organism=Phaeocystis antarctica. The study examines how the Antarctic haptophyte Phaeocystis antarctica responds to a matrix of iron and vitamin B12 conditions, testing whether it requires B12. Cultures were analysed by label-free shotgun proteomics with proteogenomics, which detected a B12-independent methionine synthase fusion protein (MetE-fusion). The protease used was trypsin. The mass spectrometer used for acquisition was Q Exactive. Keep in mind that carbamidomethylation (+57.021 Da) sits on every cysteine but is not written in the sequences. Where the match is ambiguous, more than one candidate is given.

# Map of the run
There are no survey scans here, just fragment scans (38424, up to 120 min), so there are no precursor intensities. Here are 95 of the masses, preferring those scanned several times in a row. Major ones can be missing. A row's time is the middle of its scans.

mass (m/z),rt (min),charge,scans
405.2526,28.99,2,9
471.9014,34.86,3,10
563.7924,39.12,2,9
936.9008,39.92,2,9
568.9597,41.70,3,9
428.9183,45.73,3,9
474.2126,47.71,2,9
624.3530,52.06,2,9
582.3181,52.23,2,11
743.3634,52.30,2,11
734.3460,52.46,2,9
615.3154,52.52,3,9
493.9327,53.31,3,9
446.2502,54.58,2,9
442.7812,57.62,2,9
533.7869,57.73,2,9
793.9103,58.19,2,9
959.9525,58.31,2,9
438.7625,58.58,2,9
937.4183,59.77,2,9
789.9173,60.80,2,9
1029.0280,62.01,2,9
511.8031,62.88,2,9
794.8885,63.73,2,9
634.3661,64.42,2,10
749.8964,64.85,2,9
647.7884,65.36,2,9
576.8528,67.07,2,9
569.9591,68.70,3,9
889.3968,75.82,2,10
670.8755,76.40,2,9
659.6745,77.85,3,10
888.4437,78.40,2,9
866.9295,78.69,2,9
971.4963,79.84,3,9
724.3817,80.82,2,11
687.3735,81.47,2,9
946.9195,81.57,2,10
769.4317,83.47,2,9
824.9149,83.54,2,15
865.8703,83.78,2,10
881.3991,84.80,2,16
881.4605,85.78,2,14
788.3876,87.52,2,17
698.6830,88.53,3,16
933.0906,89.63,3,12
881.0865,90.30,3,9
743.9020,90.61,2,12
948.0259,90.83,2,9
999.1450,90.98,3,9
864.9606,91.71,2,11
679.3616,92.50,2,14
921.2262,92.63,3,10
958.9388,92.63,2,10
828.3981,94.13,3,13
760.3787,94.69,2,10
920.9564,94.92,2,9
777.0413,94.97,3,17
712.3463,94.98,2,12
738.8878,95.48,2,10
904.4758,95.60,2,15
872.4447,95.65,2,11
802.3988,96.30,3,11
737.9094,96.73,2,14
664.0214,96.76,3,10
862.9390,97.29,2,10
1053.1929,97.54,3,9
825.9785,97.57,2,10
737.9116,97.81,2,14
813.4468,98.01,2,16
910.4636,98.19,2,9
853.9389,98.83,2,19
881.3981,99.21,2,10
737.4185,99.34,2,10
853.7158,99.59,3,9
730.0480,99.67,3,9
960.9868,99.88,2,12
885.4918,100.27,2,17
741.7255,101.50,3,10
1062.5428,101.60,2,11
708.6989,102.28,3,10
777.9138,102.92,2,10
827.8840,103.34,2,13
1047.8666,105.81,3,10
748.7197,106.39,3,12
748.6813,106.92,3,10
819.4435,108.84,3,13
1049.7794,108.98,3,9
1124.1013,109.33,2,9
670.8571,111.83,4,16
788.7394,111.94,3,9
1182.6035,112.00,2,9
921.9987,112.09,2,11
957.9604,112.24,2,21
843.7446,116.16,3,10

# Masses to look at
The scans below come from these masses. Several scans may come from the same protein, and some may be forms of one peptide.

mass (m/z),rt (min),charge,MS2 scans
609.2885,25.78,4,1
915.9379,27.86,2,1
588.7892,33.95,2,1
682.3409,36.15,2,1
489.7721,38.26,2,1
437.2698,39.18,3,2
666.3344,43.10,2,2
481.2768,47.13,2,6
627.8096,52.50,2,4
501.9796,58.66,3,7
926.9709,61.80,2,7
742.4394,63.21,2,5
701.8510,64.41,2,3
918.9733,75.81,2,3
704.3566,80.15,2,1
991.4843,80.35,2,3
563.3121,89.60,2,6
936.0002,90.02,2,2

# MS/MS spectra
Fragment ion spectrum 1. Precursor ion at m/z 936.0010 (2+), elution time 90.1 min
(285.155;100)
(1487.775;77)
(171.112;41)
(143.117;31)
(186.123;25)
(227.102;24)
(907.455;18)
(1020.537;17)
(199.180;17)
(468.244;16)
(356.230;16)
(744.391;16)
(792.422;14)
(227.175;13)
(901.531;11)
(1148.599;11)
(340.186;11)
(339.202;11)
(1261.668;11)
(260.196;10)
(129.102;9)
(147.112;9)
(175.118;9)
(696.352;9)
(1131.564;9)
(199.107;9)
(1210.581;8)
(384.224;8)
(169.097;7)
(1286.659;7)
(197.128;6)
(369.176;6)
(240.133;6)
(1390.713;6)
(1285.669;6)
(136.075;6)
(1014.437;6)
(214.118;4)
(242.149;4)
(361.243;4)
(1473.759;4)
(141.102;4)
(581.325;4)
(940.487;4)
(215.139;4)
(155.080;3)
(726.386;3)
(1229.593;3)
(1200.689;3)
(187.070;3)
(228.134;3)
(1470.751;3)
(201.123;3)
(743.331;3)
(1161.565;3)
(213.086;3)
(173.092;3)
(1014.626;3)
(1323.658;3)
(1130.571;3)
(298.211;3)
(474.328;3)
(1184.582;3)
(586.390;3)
Fragment assignments: y_1-H2O 129.102, a_2 143.117, y_1 147.112, b_2 171.112, internal NV-CO 186.123, internal VP 197.128, internal PE-CO 199.107, internal NV 214.118, internal LT 215.139, internal PE 227.102, internal IN 228.134, internal LQ 242.149, y_2 260.196, b_3 285.155, internal PEL 340.186, a_4 356.230, y_3 361.243, b_4 384.224, internal PELQ 468.244, y_4 474.328, internal PELQI 581.325, internal PELQID 696.352, y_13 2+ 744.391, y_7 792.422, y_8 907.455, y_9 1020.537, y_10-NH3 1131.564, y_10 1148.599, y_11 1261.668, y_12 1390.713, y_13-NH3 1470.751, y_13 1487.775
Plausible peptides:
- GINVPELQIDCSALTIK: very strong
Source protein: Pyruvate kinase (PANT1444_LOCUS11186, A0A7S0ENP3)

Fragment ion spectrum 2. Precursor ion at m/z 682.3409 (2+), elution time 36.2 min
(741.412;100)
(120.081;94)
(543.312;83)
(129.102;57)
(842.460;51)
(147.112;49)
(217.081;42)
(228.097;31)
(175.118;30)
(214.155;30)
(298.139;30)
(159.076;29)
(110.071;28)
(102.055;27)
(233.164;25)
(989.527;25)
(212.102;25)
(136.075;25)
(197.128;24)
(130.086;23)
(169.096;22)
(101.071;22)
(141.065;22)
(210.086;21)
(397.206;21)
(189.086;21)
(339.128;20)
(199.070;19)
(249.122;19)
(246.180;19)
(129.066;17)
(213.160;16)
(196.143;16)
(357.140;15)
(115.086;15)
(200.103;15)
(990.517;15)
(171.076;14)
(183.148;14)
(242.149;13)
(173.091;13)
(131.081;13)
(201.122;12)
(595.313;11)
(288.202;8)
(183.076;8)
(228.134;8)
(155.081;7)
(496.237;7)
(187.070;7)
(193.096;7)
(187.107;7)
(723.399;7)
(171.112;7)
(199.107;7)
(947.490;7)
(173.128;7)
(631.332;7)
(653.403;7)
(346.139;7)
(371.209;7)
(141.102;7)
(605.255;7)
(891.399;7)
Fragment assignments: imm(E) 102.055, imm(F) 120.081, y_1-H2O 129.102, y_1-NH3 130.086, a_2 131.081, b_2-H2O 141.065, internal PA-CO 141.102, y_1 147.112, b_2 159.076, internal PA 169.096, internal TS-H2O 171.076, internal TP-CO 171.112, internal TS 189.086, internal SE-H2O 199.070, internal TP 199.107, internal SE 217.081, b_3-H2O 228.097, y_2 246.180, internal FT 249.122, internal PAE 298.139, b_4-H2O 357.140, y_7 2+ 371.209, internal TPTP 397.206, internal PTPAE 496.237, y_5 543.312, b_6-H2O 605.255, y_7-H2O 723.399, y_7 741.412, y_8 842.460, y_9 989.527
Plausible peptides:
- GTSEFTPTPAEVK: very strong
Source protein: Uncharacterized protein (PANT1444_LOCUS8429, A0A7S0EI70)

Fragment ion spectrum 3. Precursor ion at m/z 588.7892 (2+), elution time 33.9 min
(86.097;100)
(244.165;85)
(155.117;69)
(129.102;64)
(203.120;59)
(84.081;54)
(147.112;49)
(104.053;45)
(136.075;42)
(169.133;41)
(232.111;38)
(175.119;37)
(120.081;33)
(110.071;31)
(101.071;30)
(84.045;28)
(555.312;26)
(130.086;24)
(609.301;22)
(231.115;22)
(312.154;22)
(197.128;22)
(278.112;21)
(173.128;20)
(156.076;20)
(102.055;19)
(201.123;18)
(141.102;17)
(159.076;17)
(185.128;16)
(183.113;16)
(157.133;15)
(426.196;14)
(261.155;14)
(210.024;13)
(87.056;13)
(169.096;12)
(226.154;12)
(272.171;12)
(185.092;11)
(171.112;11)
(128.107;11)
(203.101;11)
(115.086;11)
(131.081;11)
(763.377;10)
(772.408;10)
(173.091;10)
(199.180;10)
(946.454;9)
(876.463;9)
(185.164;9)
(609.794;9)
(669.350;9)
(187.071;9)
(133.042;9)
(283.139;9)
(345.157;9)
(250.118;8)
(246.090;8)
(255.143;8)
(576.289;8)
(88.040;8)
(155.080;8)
Fragment assignments: imm(K-NH3) 84.081, imm(N) 87.056, imm(D) 88.040, imm(M) 104.053, y_1-H2O 129.102, y_1-NH3 130.086, imm(Y) 136.075, y_1 147.112, a_2 203.120, y_2-H2O 226.154, b_2 231.115, y_2 244.165, internal PVD 312.154, b_3 345.157, internal NPVD 426.196, y_5 555.312, y_6 669.350, y_8 946.454
Plausible peptides:
- VMNYNPVDPK: very strong
Source protein: transketolase (PANT1444_LOCUS1571, A0A7S0E1X1)

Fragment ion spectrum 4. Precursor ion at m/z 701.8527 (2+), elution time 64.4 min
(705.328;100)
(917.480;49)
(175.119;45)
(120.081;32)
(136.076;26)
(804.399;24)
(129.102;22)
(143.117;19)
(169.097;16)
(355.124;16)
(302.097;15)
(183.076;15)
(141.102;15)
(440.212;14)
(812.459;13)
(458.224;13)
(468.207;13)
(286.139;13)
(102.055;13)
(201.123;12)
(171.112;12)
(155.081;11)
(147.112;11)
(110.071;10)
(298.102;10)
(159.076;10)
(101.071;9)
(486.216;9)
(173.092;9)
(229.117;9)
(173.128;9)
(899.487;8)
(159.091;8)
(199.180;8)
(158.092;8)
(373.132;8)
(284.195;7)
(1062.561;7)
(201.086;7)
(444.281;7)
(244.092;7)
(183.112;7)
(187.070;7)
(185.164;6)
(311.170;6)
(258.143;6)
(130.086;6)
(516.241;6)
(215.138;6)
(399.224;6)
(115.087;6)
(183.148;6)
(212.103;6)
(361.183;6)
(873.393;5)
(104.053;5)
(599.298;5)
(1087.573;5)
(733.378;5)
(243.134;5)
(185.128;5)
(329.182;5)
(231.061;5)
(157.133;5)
Fragment assignments: a_1 102.055, imm(F) 120.081, internal GI-CO 143.117, internal PG 155.081, y_1-NH3 158.092, internal AD-CO 159.076, internal GI 171.112, a_2 173.092, y_1 175.119, b_2-H2O 183.076, internal AD 187.070, b_2 201.086, internal PGG 212.103, internal ADG 244.092, internal GIL 284.195, internal DGI 286.139, b_3-H2O 298.102, internal VPGG 311.170, b_4-H2O 355.124, b_4 373.132, internal DGIL 399.224, a_5 458.224, b_5-H2O 468.207, b_5 486.216, b_6 599.298, y_7 705.328, y_8 804.399, y_9 917.480, y_11 1087.573
Plausible peptides:
- EADGILVPGGFGDR: very strong
Source protein: CTP synthase (PANT1444_LOCUS19494, A0A7S0I1V9)

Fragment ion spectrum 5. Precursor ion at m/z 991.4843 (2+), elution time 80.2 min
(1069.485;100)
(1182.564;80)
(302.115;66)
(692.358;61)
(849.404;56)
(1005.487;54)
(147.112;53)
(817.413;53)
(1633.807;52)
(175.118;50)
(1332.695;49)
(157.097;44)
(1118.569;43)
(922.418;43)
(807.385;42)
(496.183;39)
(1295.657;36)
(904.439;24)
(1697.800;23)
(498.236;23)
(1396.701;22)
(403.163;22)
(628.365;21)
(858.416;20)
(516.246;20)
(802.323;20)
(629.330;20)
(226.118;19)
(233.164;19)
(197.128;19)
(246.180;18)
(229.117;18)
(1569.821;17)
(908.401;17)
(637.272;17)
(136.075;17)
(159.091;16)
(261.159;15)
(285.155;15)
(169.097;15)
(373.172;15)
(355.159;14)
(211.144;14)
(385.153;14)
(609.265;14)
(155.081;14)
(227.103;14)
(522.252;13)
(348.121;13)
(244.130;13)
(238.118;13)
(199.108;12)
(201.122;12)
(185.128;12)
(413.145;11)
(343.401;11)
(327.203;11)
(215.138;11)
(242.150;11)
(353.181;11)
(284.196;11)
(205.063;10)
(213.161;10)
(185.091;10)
Fragment assignments: y_1 147.112, b_2 157.097, y_2 246.180, b_3 285.155, internal PGM(+15.99) 302.115, internal PGM(+15.99)T 403.163, internal PGM(+15.99)TL 516.246, y_4 522.252, y_6-CH4SO 628.365, internal PGM(+15.99)TLL 629.330, y_6 692.358, y_7 807.385, y_15-CH4SO 2+ 817.413, y_15 2+ 849.404, y_8-CH4SO 858.416, y_16-H2O 2+ 904.439, y_8 922.418, y_9-CH4SO 1005.487, y_9 1069.485, y_10-CH4SO 1118.569, y_10 1182.564, y_11 1295.657, y_12-CH4SO 1332.695, y_12 1396.701, y_15-CH4SO 1633.807, y_15 1697.800
Plausible peptides:
- GVQPGM(+15.99)TLLFDDGLM(+15.99)EVK: very strong
Source protein: Pyruvate kinase (PANT1444_LOCUS11186, A0A7S0ENP3)

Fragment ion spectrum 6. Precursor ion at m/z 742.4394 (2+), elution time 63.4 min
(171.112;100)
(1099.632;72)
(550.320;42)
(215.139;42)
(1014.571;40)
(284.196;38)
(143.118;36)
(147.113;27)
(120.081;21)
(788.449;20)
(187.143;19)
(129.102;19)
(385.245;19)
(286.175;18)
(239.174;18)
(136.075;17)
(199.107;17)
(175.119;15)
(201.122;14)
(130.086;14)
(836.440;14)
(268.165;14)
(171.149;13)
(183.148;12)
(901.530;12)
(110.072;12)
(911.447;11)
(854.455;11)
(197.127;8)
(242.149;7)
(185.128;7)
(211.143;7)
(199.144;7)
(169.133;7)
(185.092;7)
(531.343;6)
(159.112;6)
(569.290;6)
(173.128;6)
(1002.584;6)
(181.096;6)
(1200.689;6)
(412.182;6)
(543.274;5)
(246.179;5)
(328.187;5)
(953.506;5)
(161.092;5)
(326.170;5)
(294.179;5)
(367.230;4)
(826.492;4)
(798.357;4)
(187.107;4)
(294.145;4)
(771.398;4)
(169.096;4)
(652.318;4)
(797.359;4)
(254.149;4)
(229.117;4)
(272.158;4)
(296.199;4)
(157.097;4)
Fragment assignments: y_1-H2O 129.102, y_1-NH3 130.086, a_2 143.118, y_1 147.113, b_2 171.112, internal TP-H2O 181.096, internal AL 185.128, internal LT-CO 187.143, internal LT-H2O 197.127, internal TP 199.107, internal LT 215.139, y_2 246.179, internal ALT-H2O 268.165, b_3 284.196, internal ALT 286.175, b_4-H2O 367.230, b_4 385.245, y_5 531.343, y_10 2+ 550.320, internal PTIEQ 569.290, y_7 788.449, y_8 901.530, y_9 1002.584, y_10 1099.632, y_11 1200.689
Plausible peptides:
- VALTPTIEQTALVK: very strong
Source protein: Pyruvate kinase (PANT1444_LOCUS11186, A0A7S0ENP3)

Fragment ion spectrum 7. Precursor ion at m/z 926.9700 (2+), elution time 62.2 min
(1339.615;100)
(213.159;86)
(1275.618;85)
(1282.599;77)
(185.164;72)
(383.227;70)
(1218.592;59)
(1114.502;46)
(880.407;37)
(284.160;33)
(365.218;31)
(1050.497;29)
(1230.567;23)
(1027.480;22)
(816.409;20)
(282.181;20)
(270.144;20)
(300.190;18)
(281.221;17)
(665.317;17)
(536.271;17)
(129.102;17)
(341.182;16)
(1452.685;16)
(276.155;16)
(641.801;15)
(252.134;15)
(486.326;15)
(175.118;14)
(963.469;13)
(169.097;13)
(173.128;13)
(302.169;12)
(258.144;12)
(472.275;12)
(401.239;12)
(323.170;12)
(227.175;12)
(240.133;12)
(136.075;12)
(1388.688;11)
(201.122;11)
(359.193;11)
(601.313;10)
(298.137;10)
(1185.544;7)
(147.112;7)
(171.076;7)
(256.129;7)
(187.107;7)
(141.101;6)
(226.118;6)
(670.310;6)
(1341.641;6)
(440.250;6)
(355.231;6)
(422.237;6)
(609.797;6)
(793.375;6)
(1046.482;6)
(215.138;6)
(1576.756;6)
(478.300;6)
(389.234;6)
Fragment assignments: y_1-H2O 129.102, internal PA-CO 141.101, y_1 147.112, internal PA 169.097, a_2 185.164, internal VS 187.107, b_2 213.159, internal TL 215.138, internal GPA 226.118, internal PAS 256.129, y_2-H2O 258.144, y_2 276.155, b_3-H2O 282.181, internal STL-H2O 284.160, b_3 300.190, internal STL 302.169, internal STLG 359.193, b_4-H2O 383.227, y_3 389.234, b_4 401.239, y_4-CH4SO 472.275, y_4 536.271, y_5-CH4SO 601.313, y_11 2+ 641.801, y_5 665.317, y_12 2+ 670.310, y_6 793.375, y_7-CH4SO 816.409, y_7 880.407, y_8-CH4SO 963.469, y_8 1027.480, y_9 1114.502, y_10 1185.544, y_11-CH4SO 1218.592, y_12-CH4SO 1275.618, y_11 1282.599, y_12 1339.615, y_13 1452.685
Plausible peptides:
- IVSTLGPASFSQEM(+15.99)IEK: very strong
Source protein: Pyruvate kinase (PANT1444_LOCUS11186, A0A7S0ENP3)

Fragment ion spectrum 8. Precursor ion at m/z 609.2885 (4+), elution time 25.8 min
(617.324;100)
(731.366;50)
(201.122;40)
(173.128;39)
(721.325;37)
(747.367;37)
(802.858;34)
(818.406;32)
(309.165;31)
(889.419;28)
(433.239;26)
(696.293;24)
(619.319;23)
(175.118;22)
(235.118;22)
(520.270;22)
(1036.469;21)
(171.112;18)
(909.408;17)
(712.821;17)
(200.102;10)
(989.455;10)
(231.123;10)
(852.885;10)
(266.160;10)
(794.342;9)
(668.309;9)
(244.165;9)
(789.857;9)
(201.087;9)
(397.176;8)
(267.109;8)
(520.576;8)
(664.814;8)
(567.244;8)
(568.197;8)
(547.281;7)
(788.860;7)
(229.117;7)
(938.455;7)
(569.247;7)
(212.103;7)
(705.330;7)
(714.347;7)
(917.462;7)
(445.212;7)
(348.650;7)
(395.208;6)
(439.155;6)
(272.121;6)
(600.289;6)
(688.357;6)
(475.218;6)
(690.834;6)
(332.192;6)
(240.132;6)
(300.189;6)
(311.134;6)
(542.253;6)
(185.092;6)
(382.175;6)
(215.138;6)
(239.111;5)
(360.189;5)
Fragment assignments: internal PS 185.092, internal NP 212.103, internal PH 235.118, internal HE-CO 239.111, internal AAP 240.132, b_2 266.160, internal HE 267.109, y_6 2+ 309.165, y_3 332.192, b_6 2+ 348.650, b_7 2+ 397.176, y_4 433.239, internal HEGD 439.155, y_5 520.270, internal PHGNY 569.247, y_6 617.324, internal PHGNYV 668.309, y_13-H2O 2+ 690.834, b_6 696.293, y_7-NH3 714.347, b_14 2+ 721.325, y_7 731.366, b_15-NH3 2+ 794.342, b_15 2+ 802.858, b_17 2+ 909.408, b_10 1036.469
Plausible peptides:
- KHEGDEPTAAPHGNYVNPSTGQK: very strong
Source protein: ShKT domain-containing protein (PANT1444_LOCUS17753, A0A7S0HXJ3)

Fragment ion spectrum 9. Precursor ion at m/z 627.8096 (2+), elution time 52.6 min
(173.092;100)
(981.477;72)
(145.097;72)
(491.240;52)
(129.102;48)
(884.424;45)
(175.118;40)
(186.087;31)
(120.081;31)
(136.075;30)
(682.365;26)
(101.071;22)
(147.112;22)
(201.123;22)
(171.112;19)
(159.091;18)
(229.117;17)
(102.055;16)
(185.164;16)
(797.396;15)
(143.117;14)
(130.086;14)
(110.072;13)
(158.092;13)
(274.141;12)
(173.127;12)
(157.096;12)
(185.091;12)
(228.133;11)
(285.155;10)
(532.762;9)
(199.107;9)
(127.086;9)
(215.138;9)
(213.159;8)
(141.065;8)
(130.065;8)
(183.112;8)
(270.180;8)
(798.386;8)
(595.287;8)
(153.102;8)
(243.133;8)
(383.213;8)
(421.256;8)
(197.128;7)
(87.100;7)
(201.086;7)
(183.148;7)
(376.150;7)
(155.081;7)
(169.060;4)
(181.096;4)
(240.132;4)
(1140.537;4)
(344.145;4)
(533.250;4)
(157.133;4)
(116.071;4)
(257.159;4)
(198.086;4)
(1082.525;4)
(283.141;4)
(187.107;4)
Fragment assignments: imm(F) 120.081, a_2 145.097, b_2-H2O 155.081, internal PS-CO 157.096, y_1-NH3 158.092, internal TP-CO 171.112, b_2 173.092, y_1 175.118, internal TP-H2O 181.096, internal PS 185.091, internal TP 199.107, y_2-NH3 257.159, b_3 274.141, y_3 421.256, y_8 2+ 491.240, y_9-H2O 2+ 532.762, y_9-NH3 2+ 533.250, y_5 682.365, y_6 797.396, y_7 884.424, y_8 981.477, y_9 1082.525
Plausible peptides:
- TATPSDNFFVR: very strong
Source protein: Coiled-coil domain-containing protein 86 (PANT1444_LOCUS16646, A0A7S0F3W9)

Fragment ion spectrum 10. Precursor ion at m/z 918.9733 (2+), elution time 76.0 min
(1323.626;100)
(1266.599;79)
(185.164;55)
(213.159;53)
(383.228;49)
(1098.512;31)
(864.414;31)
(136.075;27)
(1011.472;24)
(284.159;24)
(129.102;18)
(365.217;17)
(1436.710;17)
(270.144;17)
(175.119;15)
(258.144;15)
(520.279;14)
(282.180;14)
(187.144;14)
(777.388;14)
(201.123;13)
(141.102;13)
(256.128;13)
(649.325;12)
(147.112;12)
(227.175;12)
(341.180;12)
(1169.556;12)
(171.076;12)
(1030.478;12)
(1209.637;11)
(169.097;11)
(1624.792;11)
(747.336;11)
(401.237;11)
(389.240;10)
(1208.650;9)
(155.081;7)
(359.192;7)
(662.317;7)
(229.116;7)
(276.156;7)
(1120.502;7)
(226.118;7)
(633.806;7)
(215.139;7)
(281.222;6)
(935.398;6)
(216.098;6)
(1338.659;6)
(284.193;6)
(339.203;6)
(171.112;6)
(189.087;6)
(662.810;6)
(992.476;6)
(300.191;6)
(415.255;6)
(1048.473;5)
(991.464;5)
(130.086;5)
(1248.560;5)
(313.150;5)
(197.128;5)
Relative to scan 7, the neutral mass is about 15.99 Da lighter. Recurring here: that scan's b_2, b_3, b_4, y_1, y_2 and y_3. Shifted by that mass: that scan's y_4 to 520.279, y_5 to 649.325, y_6 to 777.388, y_7 to 864.414, y_8 to 1011.472.
Fragment assignments: y_1-H2O 129.102, y_1-NH3 130.086, internal PA-CO 141.102, y_1 147.112, internal GP 155.081, internal PA 169.097, internal ST-H2O 171.076, internal LG 171.112, a_2 185.164, internal TL-CO 187.144, internal ST 189.087, internal TL-H2O 197.128, b_2 213.159, internal TL 215.139, internal SQ 216.098, internal GPA 226.118, internal PAS 256.128, y_2-H2O 258.144, y_2 276.156, b_3-H2O 282.180, b_3 300.191, internal GPAS 313.150, internal LGPA 339.203, internal STLG 359.192, b_4-H2O 383.228, y_3 389.240, b_4 401.237, y_4 520.279, y_11 2+ 633.806, y_5 649.325, y_12 2+ 662.317, y_6 777.388, y_7 864.414, y_8 1011.472, y_9 1098.512, y_10 1169.556, y_11 1266.599, y_12 1323.626, y_13 1436.710, y_15 1624.792
Plausible peptides:
- IVSTLGPASFSQEMIEK: very strong
Source protein: Pyruvate kinase (PANT1444_LOCUS11186, A0A7S0ENP3)

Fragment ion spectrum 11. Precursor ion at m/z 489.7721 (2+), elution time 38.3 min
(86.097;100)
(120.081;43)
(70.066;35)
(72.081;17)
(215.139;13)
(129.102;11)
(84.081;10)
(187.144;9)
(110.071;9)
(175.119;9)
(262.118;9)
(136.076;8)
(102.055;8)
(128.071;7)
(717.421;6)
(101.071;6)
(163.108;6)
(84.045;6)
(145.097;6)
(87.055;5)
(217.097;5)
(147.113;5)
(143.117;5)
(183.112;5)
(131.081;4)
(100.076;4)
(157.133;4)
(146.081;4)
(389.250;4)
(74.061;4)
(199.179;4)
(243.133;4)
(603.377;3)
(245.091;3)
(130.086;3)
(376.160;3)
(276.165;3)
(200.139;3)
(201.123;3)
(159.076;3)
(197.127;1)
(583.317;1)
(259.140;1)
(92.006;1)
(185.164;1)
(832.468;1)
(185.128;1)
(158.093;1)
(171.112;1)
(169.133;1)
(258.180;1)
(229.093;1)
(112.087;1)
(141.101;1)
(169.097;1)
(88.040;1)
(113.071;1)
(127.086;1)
Fragment assignments: imm(T) 74.061, imm(L/I) 86.097, imm(N) 87.055, imm(R-NH3) 112.087, imm(F) 120.081, y_1-NH3 158.093, y_1 175.119, internal IT-CO 187.144, internal IT-H2O 197.127, internal IT 215.139, internal NN 229.093, b_2-NH3 245.091, y_2-NH3 259.140, b_2 262.118, y_2 276.165, b_3 376.160, y_3 389.250, y_5 603.377, y_6 717.421
Plausible peptides:
- FNNITLTR: very strong
Source protein: CTP synthase (PANT1444_LOCUS19494, A0A7S0I1V9)

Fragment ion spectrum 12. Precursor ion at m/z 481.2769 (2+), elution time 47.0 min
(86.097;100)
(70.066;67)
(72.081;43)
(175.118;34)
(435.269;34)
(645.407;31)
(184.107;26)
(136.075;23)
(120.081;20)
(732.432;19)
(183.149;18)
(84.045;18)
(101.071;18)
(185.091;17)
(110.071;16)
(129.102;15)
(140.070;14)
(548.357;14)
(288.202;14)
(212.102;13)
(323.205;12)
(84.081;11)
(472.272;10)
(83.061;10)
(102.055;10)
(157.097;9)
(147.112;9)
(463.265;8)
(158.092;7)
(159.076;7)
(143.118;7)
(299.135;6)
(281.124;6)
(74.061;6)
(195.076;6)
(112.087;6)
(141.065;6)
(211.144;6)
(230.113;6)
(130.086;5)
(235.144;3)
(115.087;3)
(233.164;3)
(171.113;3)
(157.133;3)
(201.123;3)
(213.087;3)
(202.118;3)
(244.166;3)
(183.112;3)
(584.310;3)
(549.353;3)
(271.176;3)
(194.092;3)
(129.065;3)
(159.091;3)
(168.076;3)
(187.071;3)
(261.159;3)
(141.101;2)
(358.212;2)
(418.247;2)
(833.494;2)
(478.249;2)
Fragment assignments: imm(P) 70.066, imm(T) 74.061, imm(Q-NH3) 84.045, imm(L/I) 86.097, a_1 101.071, imm(R-NH3) 112.087, imm(F) 120.081, internal SP-CO 157.097, y_1-NH3 158.092, y_1 175.118, internal PI-CO 183.149, internal SP 185.091, a_2 202.118, internal PI 211.144, b_2-H2O 212.102, b_2-NH3 213.087, b_2 230.113, internal IF-CO 233.164, internal IF 261.159, y_2-NH3 271.176, y_2 288.202, b_3-H2O 299.135, y_5 2+ 323.205, y_6-NH3 2+ 358.212, y_3-NH3 418.247, y_3 435.269, p-H2O 2+ 472.272, y_4 548.357, y_5 645.407, y_6 732.432, y_7 833.494
Plausible peptides:
- QTSPIFLR: very strong
Source protein: Uncharacterized protein (PANT1444_LOCUS8816, A0A7S0EHE9)

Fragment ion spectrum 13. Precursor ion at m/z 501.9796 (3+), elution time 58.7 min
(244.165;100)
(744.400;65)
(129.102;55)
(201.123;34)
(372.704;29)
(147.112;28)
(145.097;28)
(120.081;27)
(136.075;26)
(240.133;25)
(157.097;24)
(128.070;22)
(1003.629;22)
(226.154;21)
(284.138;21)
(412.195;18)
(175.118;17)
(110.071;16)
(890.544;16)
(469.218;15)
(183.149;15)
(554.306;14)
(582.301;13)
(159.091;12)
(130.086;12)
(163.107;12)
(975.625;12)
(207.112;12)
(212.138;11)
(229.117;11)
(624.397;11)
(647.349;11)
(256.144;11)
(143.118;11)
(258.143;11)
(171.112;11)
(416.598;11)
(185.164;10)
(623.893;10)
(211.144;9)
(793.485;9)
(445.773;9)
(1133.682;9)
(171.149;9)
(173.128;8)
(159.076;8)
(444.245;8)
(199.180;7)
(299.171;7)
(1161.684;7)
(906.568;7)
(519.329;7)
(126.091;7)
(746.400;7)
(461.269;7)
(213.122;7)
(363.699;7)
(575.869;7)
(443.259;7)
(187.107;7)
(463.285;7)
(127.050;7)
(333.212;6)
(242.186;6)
Fragment assignments: a_2 129.102, y_1-NH3 130.086, y_1 147.112, b_2 157.097, y_2-H2O 226.154, b_3-H2O 240.133, y_2 244.165, b_3 258.143, y_11 2+ 623.893, y_11 2+ isotope 624.397
Plausible peptides:
- VGTPLAERPLIIPK: strong
Source protein: Pyruvate kinase (PANT1444_LOCUS11186, A0A7S0ENP3)

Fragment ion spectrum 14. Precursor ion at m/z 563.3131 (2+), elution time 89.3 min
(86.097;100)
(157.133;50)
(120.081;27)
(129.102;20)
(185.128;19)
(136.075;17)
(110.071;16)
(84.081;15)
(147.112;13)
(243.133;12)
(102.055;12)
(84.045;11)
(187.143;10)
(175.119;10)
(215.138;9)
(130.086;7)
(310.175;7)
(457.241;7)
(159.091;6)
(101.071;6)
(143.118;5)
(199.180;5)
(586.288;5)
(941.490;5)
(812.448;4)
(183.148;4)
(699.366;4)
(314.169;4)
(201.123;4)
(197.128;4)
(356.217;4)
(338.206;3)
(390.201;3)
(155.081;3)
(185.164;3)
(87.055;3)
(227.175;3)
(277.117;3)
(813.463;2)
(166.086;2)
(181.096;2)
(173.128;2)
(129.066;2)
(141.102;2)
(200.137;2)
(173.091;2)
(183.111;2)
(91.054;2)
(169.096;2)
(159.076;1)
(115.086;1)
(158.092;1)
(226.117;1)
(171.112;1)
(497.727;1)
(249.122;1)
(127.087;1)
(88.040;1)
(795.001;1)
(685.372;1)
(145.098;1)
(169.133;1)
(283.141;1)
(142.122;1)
Fragment assignments: imm(E-H2O) 84.045, imm(K-NH3) 84.081, imm(L/I) 86.097, imm(E) 102.055, imm(F) 120.081, y_1-H2O 129.102, y_1-NH3 130.086, imm(Y) 136.075, y_1 147.112, a_2 157.133, b_2 185.128, internal LL-CO 199.180, internal IE-CO 215.138, internal LL 227.175, internal IE 243.133, internal EF-CO 249.122, internal EF 277.117, y_2 310.175, b_3 314.169, internal IEL-H2O 338.206, internal IEL 356.217, internal LEF 390.201, y_3 457.241, y_4 586.288, y_5 699.366, y_6 812.448, y_7 941.490
Plausible peptides:
- AIELLEFYK: very strong
Source protein: transketolase (PANT1444_LOCUS1571, A0A7S0E1X1)

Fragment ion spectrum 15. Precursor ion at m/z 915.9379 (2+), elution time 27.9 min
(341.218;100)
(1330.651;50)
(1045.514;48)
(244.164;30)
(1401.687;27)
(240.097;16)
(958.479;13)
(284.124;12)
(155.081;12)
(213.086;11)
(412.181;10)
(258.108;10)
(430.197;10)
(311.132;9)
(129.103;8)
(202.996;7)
Fragment assignments: y_1-H2O 129.103, b_2-H2O 155.081, internal EQ-H2O 240.097, y_2 244.164, internal EQ 258.108, b_3-H2O 284.124, y_3 341.218, b_4-H2O 412.181, b_4 430.197, y_9 958.479, y_10 1045.514, y_13 1330.651, y_14 1401.687
Plausible peptides:
- ATEQAGDLSASTTEQPPK: strong
Source protein: Uncharacterized protein (PANT1444_LOCUS20355, A0A7S0I458)

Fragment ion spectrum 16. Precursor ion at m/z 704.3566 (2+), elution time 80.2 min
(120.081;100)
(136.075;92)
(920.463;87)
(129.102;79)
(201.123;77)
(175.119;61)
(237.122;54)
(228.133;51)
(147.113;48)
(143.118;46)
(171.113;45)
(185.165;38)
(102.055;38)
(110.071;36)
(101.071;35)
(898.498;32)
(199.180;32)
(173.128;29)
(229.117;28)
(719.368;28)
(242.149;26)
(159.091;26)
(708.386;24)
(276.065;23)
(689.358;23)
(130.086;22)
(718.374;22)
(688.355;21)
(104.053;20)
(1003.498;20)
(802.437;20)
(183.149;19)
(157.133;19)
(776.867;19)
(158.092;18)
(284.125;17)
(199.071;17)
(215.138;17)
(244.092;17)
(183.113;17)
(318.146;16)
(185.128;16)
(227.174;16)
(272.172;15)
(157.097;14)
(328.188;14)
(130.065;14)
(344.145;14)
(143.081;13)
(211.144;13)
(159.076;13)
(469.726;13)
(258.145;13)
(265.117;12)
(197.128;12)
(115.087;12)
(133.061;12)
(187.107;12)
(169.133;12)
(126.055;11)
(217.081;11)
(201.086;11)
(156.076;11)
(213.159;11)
Fragment assignments: imm(M) 104.053, imm(F) 120.081, a_2 143.118, y_1-NH3 158.092, b_2 171.113, y_1 175.119, b_3 228.133, internal GLM(+15.99) 318.146, y_5 708.386, y_7 920.463, y_8-CH4SO 1003.498
Plausible peptides:
- AVGLM(+15.99)PDFLICR: strong
Source protein: CTP synthase (PANT1444_LOCUS19494, A0A7S0I1V9)

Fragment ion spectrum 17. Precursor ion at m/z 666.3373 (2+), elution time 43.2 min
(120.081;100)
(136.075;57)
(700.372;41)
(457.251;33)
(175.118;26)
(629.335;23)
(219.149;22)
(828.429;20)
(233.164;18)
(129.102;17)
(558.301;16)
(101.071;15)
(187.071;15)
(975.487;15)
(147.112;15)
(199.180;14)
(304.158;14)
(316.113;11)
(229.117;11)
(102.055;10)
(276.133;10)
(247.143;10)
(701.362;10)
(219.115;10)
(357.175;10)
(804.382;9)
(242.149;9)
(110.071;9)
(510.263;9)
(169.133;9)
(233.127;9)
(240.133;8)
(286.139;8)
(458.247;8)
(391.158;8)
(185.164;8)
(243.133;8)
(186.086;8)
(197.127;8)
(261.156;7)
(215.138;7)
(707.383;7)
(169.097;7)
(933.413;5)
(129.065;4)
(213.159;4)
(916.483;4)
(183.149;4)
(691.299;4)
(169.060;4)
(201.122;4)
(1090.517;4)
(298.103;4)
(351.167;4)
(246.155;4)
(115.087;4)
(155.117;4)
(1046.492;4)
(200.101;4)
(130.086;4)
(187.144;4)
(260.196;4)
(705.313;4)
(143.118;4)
Fragment assignments: a_2 101.071, imm(F) 120.081, b_2 129.065, y_1 175.118, internal QG 186.086, internal QA 200.101, internal LD-CO 201.122, internal LD 229.117, b_3 242.149, internal FQ 276.133, b_4 357.175, internal DFQ 391.158, y_4 457.251, y_5 558.301, y_6 629.335, y_7 700.372, y_8 828.429, y_10 1090.517
Plausible peptides:
- GALDFQAATPQGR: very strong
Source protein: transketolase (PANT1444_LOCUS1571, A0A7S0E1X1)

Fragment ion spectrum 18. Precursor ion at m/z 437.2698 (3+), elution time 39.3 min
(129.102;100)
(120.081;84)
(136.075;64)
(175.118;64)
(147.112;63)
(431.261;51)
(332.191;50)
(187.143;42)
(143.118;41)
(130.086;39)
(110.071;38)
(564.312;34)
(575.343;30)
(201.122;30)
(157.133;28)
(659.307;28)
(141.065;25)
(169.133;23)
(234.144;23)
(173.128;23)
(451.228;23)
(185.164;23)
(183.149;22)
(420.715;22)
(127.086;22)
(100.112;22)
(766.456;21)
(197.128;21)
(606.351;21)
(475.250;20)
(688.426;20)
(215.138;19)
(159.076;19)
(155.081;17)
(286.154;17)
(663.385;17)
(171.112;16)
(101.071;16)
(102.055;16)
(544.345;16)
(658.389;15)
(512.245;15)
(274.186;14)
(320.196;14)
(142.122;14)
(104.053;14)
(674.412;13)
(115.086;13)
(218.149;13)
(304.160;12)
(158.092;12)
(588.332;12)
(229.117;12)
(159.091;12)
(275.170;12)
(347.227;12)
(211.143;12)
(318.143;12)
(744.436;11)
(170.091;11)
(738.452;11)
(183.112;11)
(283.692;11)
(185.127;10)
Fragment assignments: imm(Q) 101.071, y_1-H2O 129.102, y_1-NH3 130.086, y_1 147.112, y_2-NH3 201.122, y_2 218.149, y_3 275.170, y_4 332.191, y_5 431.261, y_6 544.345, b_7 766.456
Plausible peptides:
- VQRPLTAIVGGAK: very strong
Source protein: Phosphoglycerate kinase (PANT1444_LOCUS7627, A0A7S0HHM6)

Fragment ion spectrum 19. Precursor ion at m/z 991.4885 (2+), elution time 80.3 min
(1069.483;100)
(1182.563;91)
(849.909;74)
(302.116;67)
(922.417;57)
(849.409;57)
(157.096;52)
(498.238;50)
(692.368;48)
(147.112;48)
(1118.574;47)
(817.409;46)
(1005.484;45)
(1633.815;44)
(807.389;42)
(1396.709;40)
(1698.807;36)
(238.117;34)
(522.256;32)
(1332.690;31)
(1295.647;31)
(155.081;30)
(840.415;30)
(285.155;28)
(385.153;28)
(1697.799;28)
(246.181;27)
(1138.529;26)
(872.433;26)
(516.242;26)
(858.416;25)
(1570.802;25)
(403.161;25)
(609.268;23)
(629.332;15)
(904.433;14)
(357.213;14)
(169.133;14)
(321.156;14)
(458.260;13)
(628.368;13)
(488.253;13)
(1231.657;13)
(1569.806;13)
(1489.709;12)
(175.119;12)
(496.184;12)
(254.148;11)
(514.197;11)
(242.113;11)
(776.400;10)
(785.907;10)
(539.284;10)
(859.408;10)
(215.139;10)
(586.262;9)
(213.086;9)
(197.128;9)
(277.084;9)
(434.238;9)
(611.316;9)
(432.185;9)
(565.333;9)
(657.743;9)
Same precursor as scan 5 and at about the same time. Shared peaks include scan 5's y_7, y_8, y_9, y_10, y_11, y_12, y_15 and y_15 2+.
Fragment assignments: y_1 147.112, internal PG 155.081, b_2 157.096, internal TL-H2O 197.128, internal TL 215.139, y_2 246.181, internal M(+15.99)E 277.084, b_3 285.155, internal PGM(+15.99) 302.116, y_3-H2O 357.213, internal PGM(+15.99)T 403.161, y_4-CH4SO 458.260, y_4 522.256, b_6 586.262, y_6-CH4SO 628.368, internal PGM(+15.99)TLL 629.332, y_6 692.368, y_7 807.389, y_15-CH4SO 2+ 817.409, y_15-H2O 2+ 840.415, y_15 2+ 849.409, y_15 2+ isotope 849.909, y_8-CH4SO 858.416, y_16-H2O 2+ 904.433, y_8 922.417, y_9-CH4SO 1005.484, y_9 1069.483, y_10-CH4SO 1118.574, y_10 1182.563, y_11-CH4SO 1231.657, y_11 1295.647, y_12 1396.709, y_15-CH4SO 1633.815, y_15 1697.799, y_15 isotope 1698.807
Plausible peptides:
- GVQPGM(+15.99)TLLFDDGLM(+15.99)EVK: strong
Source protein: Pyruvate kinase (PANT1444_LOCUS11186, A0A7S0ENP3)

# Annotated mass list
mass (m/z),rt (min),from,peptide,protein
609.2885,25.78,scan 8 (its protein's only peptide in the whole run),KHEGDEPTAAPHGNYVNPSTGQK,ShKT domain-containing protein (A0A7S0HXJ3) (rests on one peptide)
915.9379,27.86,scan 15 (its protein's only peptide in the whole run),ATEQAGDLSASTTEQPPK,Uncharacterized protein (A0A7S0I458) (rests on one peptide)
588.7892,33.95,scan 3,VMNYNPVDPK,transketolase (A0A7S0E1X1)
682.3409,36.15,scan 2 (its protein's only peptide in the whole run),GTSEFTPTPAEVK,Uncharacterized protein (A0A7S0EI70) (rests on one peptide)
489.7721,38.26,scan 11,FNNITLTR,CTP synthase (A0A7S0I1V9)
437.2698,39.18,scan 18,VQRPLTAIVGGAK,Phosphoglycerate kinase (A0A7S0HHM6)
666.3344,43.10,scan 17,GALDFQAATPQGR,transketolase (A0A7S0E1X1)
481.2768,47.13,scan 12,QTSPIFLR,Uncharacterized protein (A0A7S0EHE9)
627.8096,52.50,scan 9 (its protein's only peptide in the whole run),TATPSDNFFVR,Coiled-coil domain-containing protein 86 (A0A7S0F3W9) (rests on one peptide)
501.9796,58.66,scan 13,VGTPLAERPLIIPK,Pyruvate kinase (A0A7S0ENP3)
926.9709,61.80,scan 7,IVSTLGPASFSQEM(+15.99)IEK,Pyruvate kinase (A0A7S0ENP3)
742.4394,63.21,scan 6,VALTPTIEQTALVK,Pyruvate kinase (A0A7S0ENP3)
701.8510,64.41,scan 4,EADGILVPGGFGDR,CTP synthase (A0A7S0I1V9)
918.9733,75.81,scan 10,IVSTLGPASFSQEMIEK,Pyruvate kinase (A0A7S0ENP3)
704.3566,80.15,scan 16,AVGLM(+15.99)PDFLICR,CTP synthase (A0A7S0I1V9)
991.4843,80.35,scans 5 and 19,GVQPGM(+15.99)TLLFDDGLM(+15.99)EVK,Pyruvate kinase (A0A7S0ENP3)
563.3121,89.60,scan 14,AIELLEFYK,transketolase (A0A7S0E1X1)
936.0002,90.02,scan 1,GINVPELQIDCSALTIK,Pyruvate kinase (A0A7S0ENP3)

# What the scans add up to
- Scans 1, 5, 6, 7, 10, 13 and 19: 5 peptides of Pyruvate kinase (PANT1444_LOCUS11186, A0A7S0ENP3). These scans cover residues 89-105, 191-222, 247-263 and 304-317 of its 443 residues.
- Scans 3, 14 and 17: 3 peptides of transketolase (PANT1444_LOCUS1571, A0A7S0E1X1). These scans cover residues 126-135, 472-484 and 741-749 of its 763 residues.
- Scans 4, 11 and 16: 3 peptides of CTP synthase (PANT1444_LOCUS19494, A0A7S0I1V9). These scans cover residues 54-61, 183-194 and 336-349 of its 526 residues.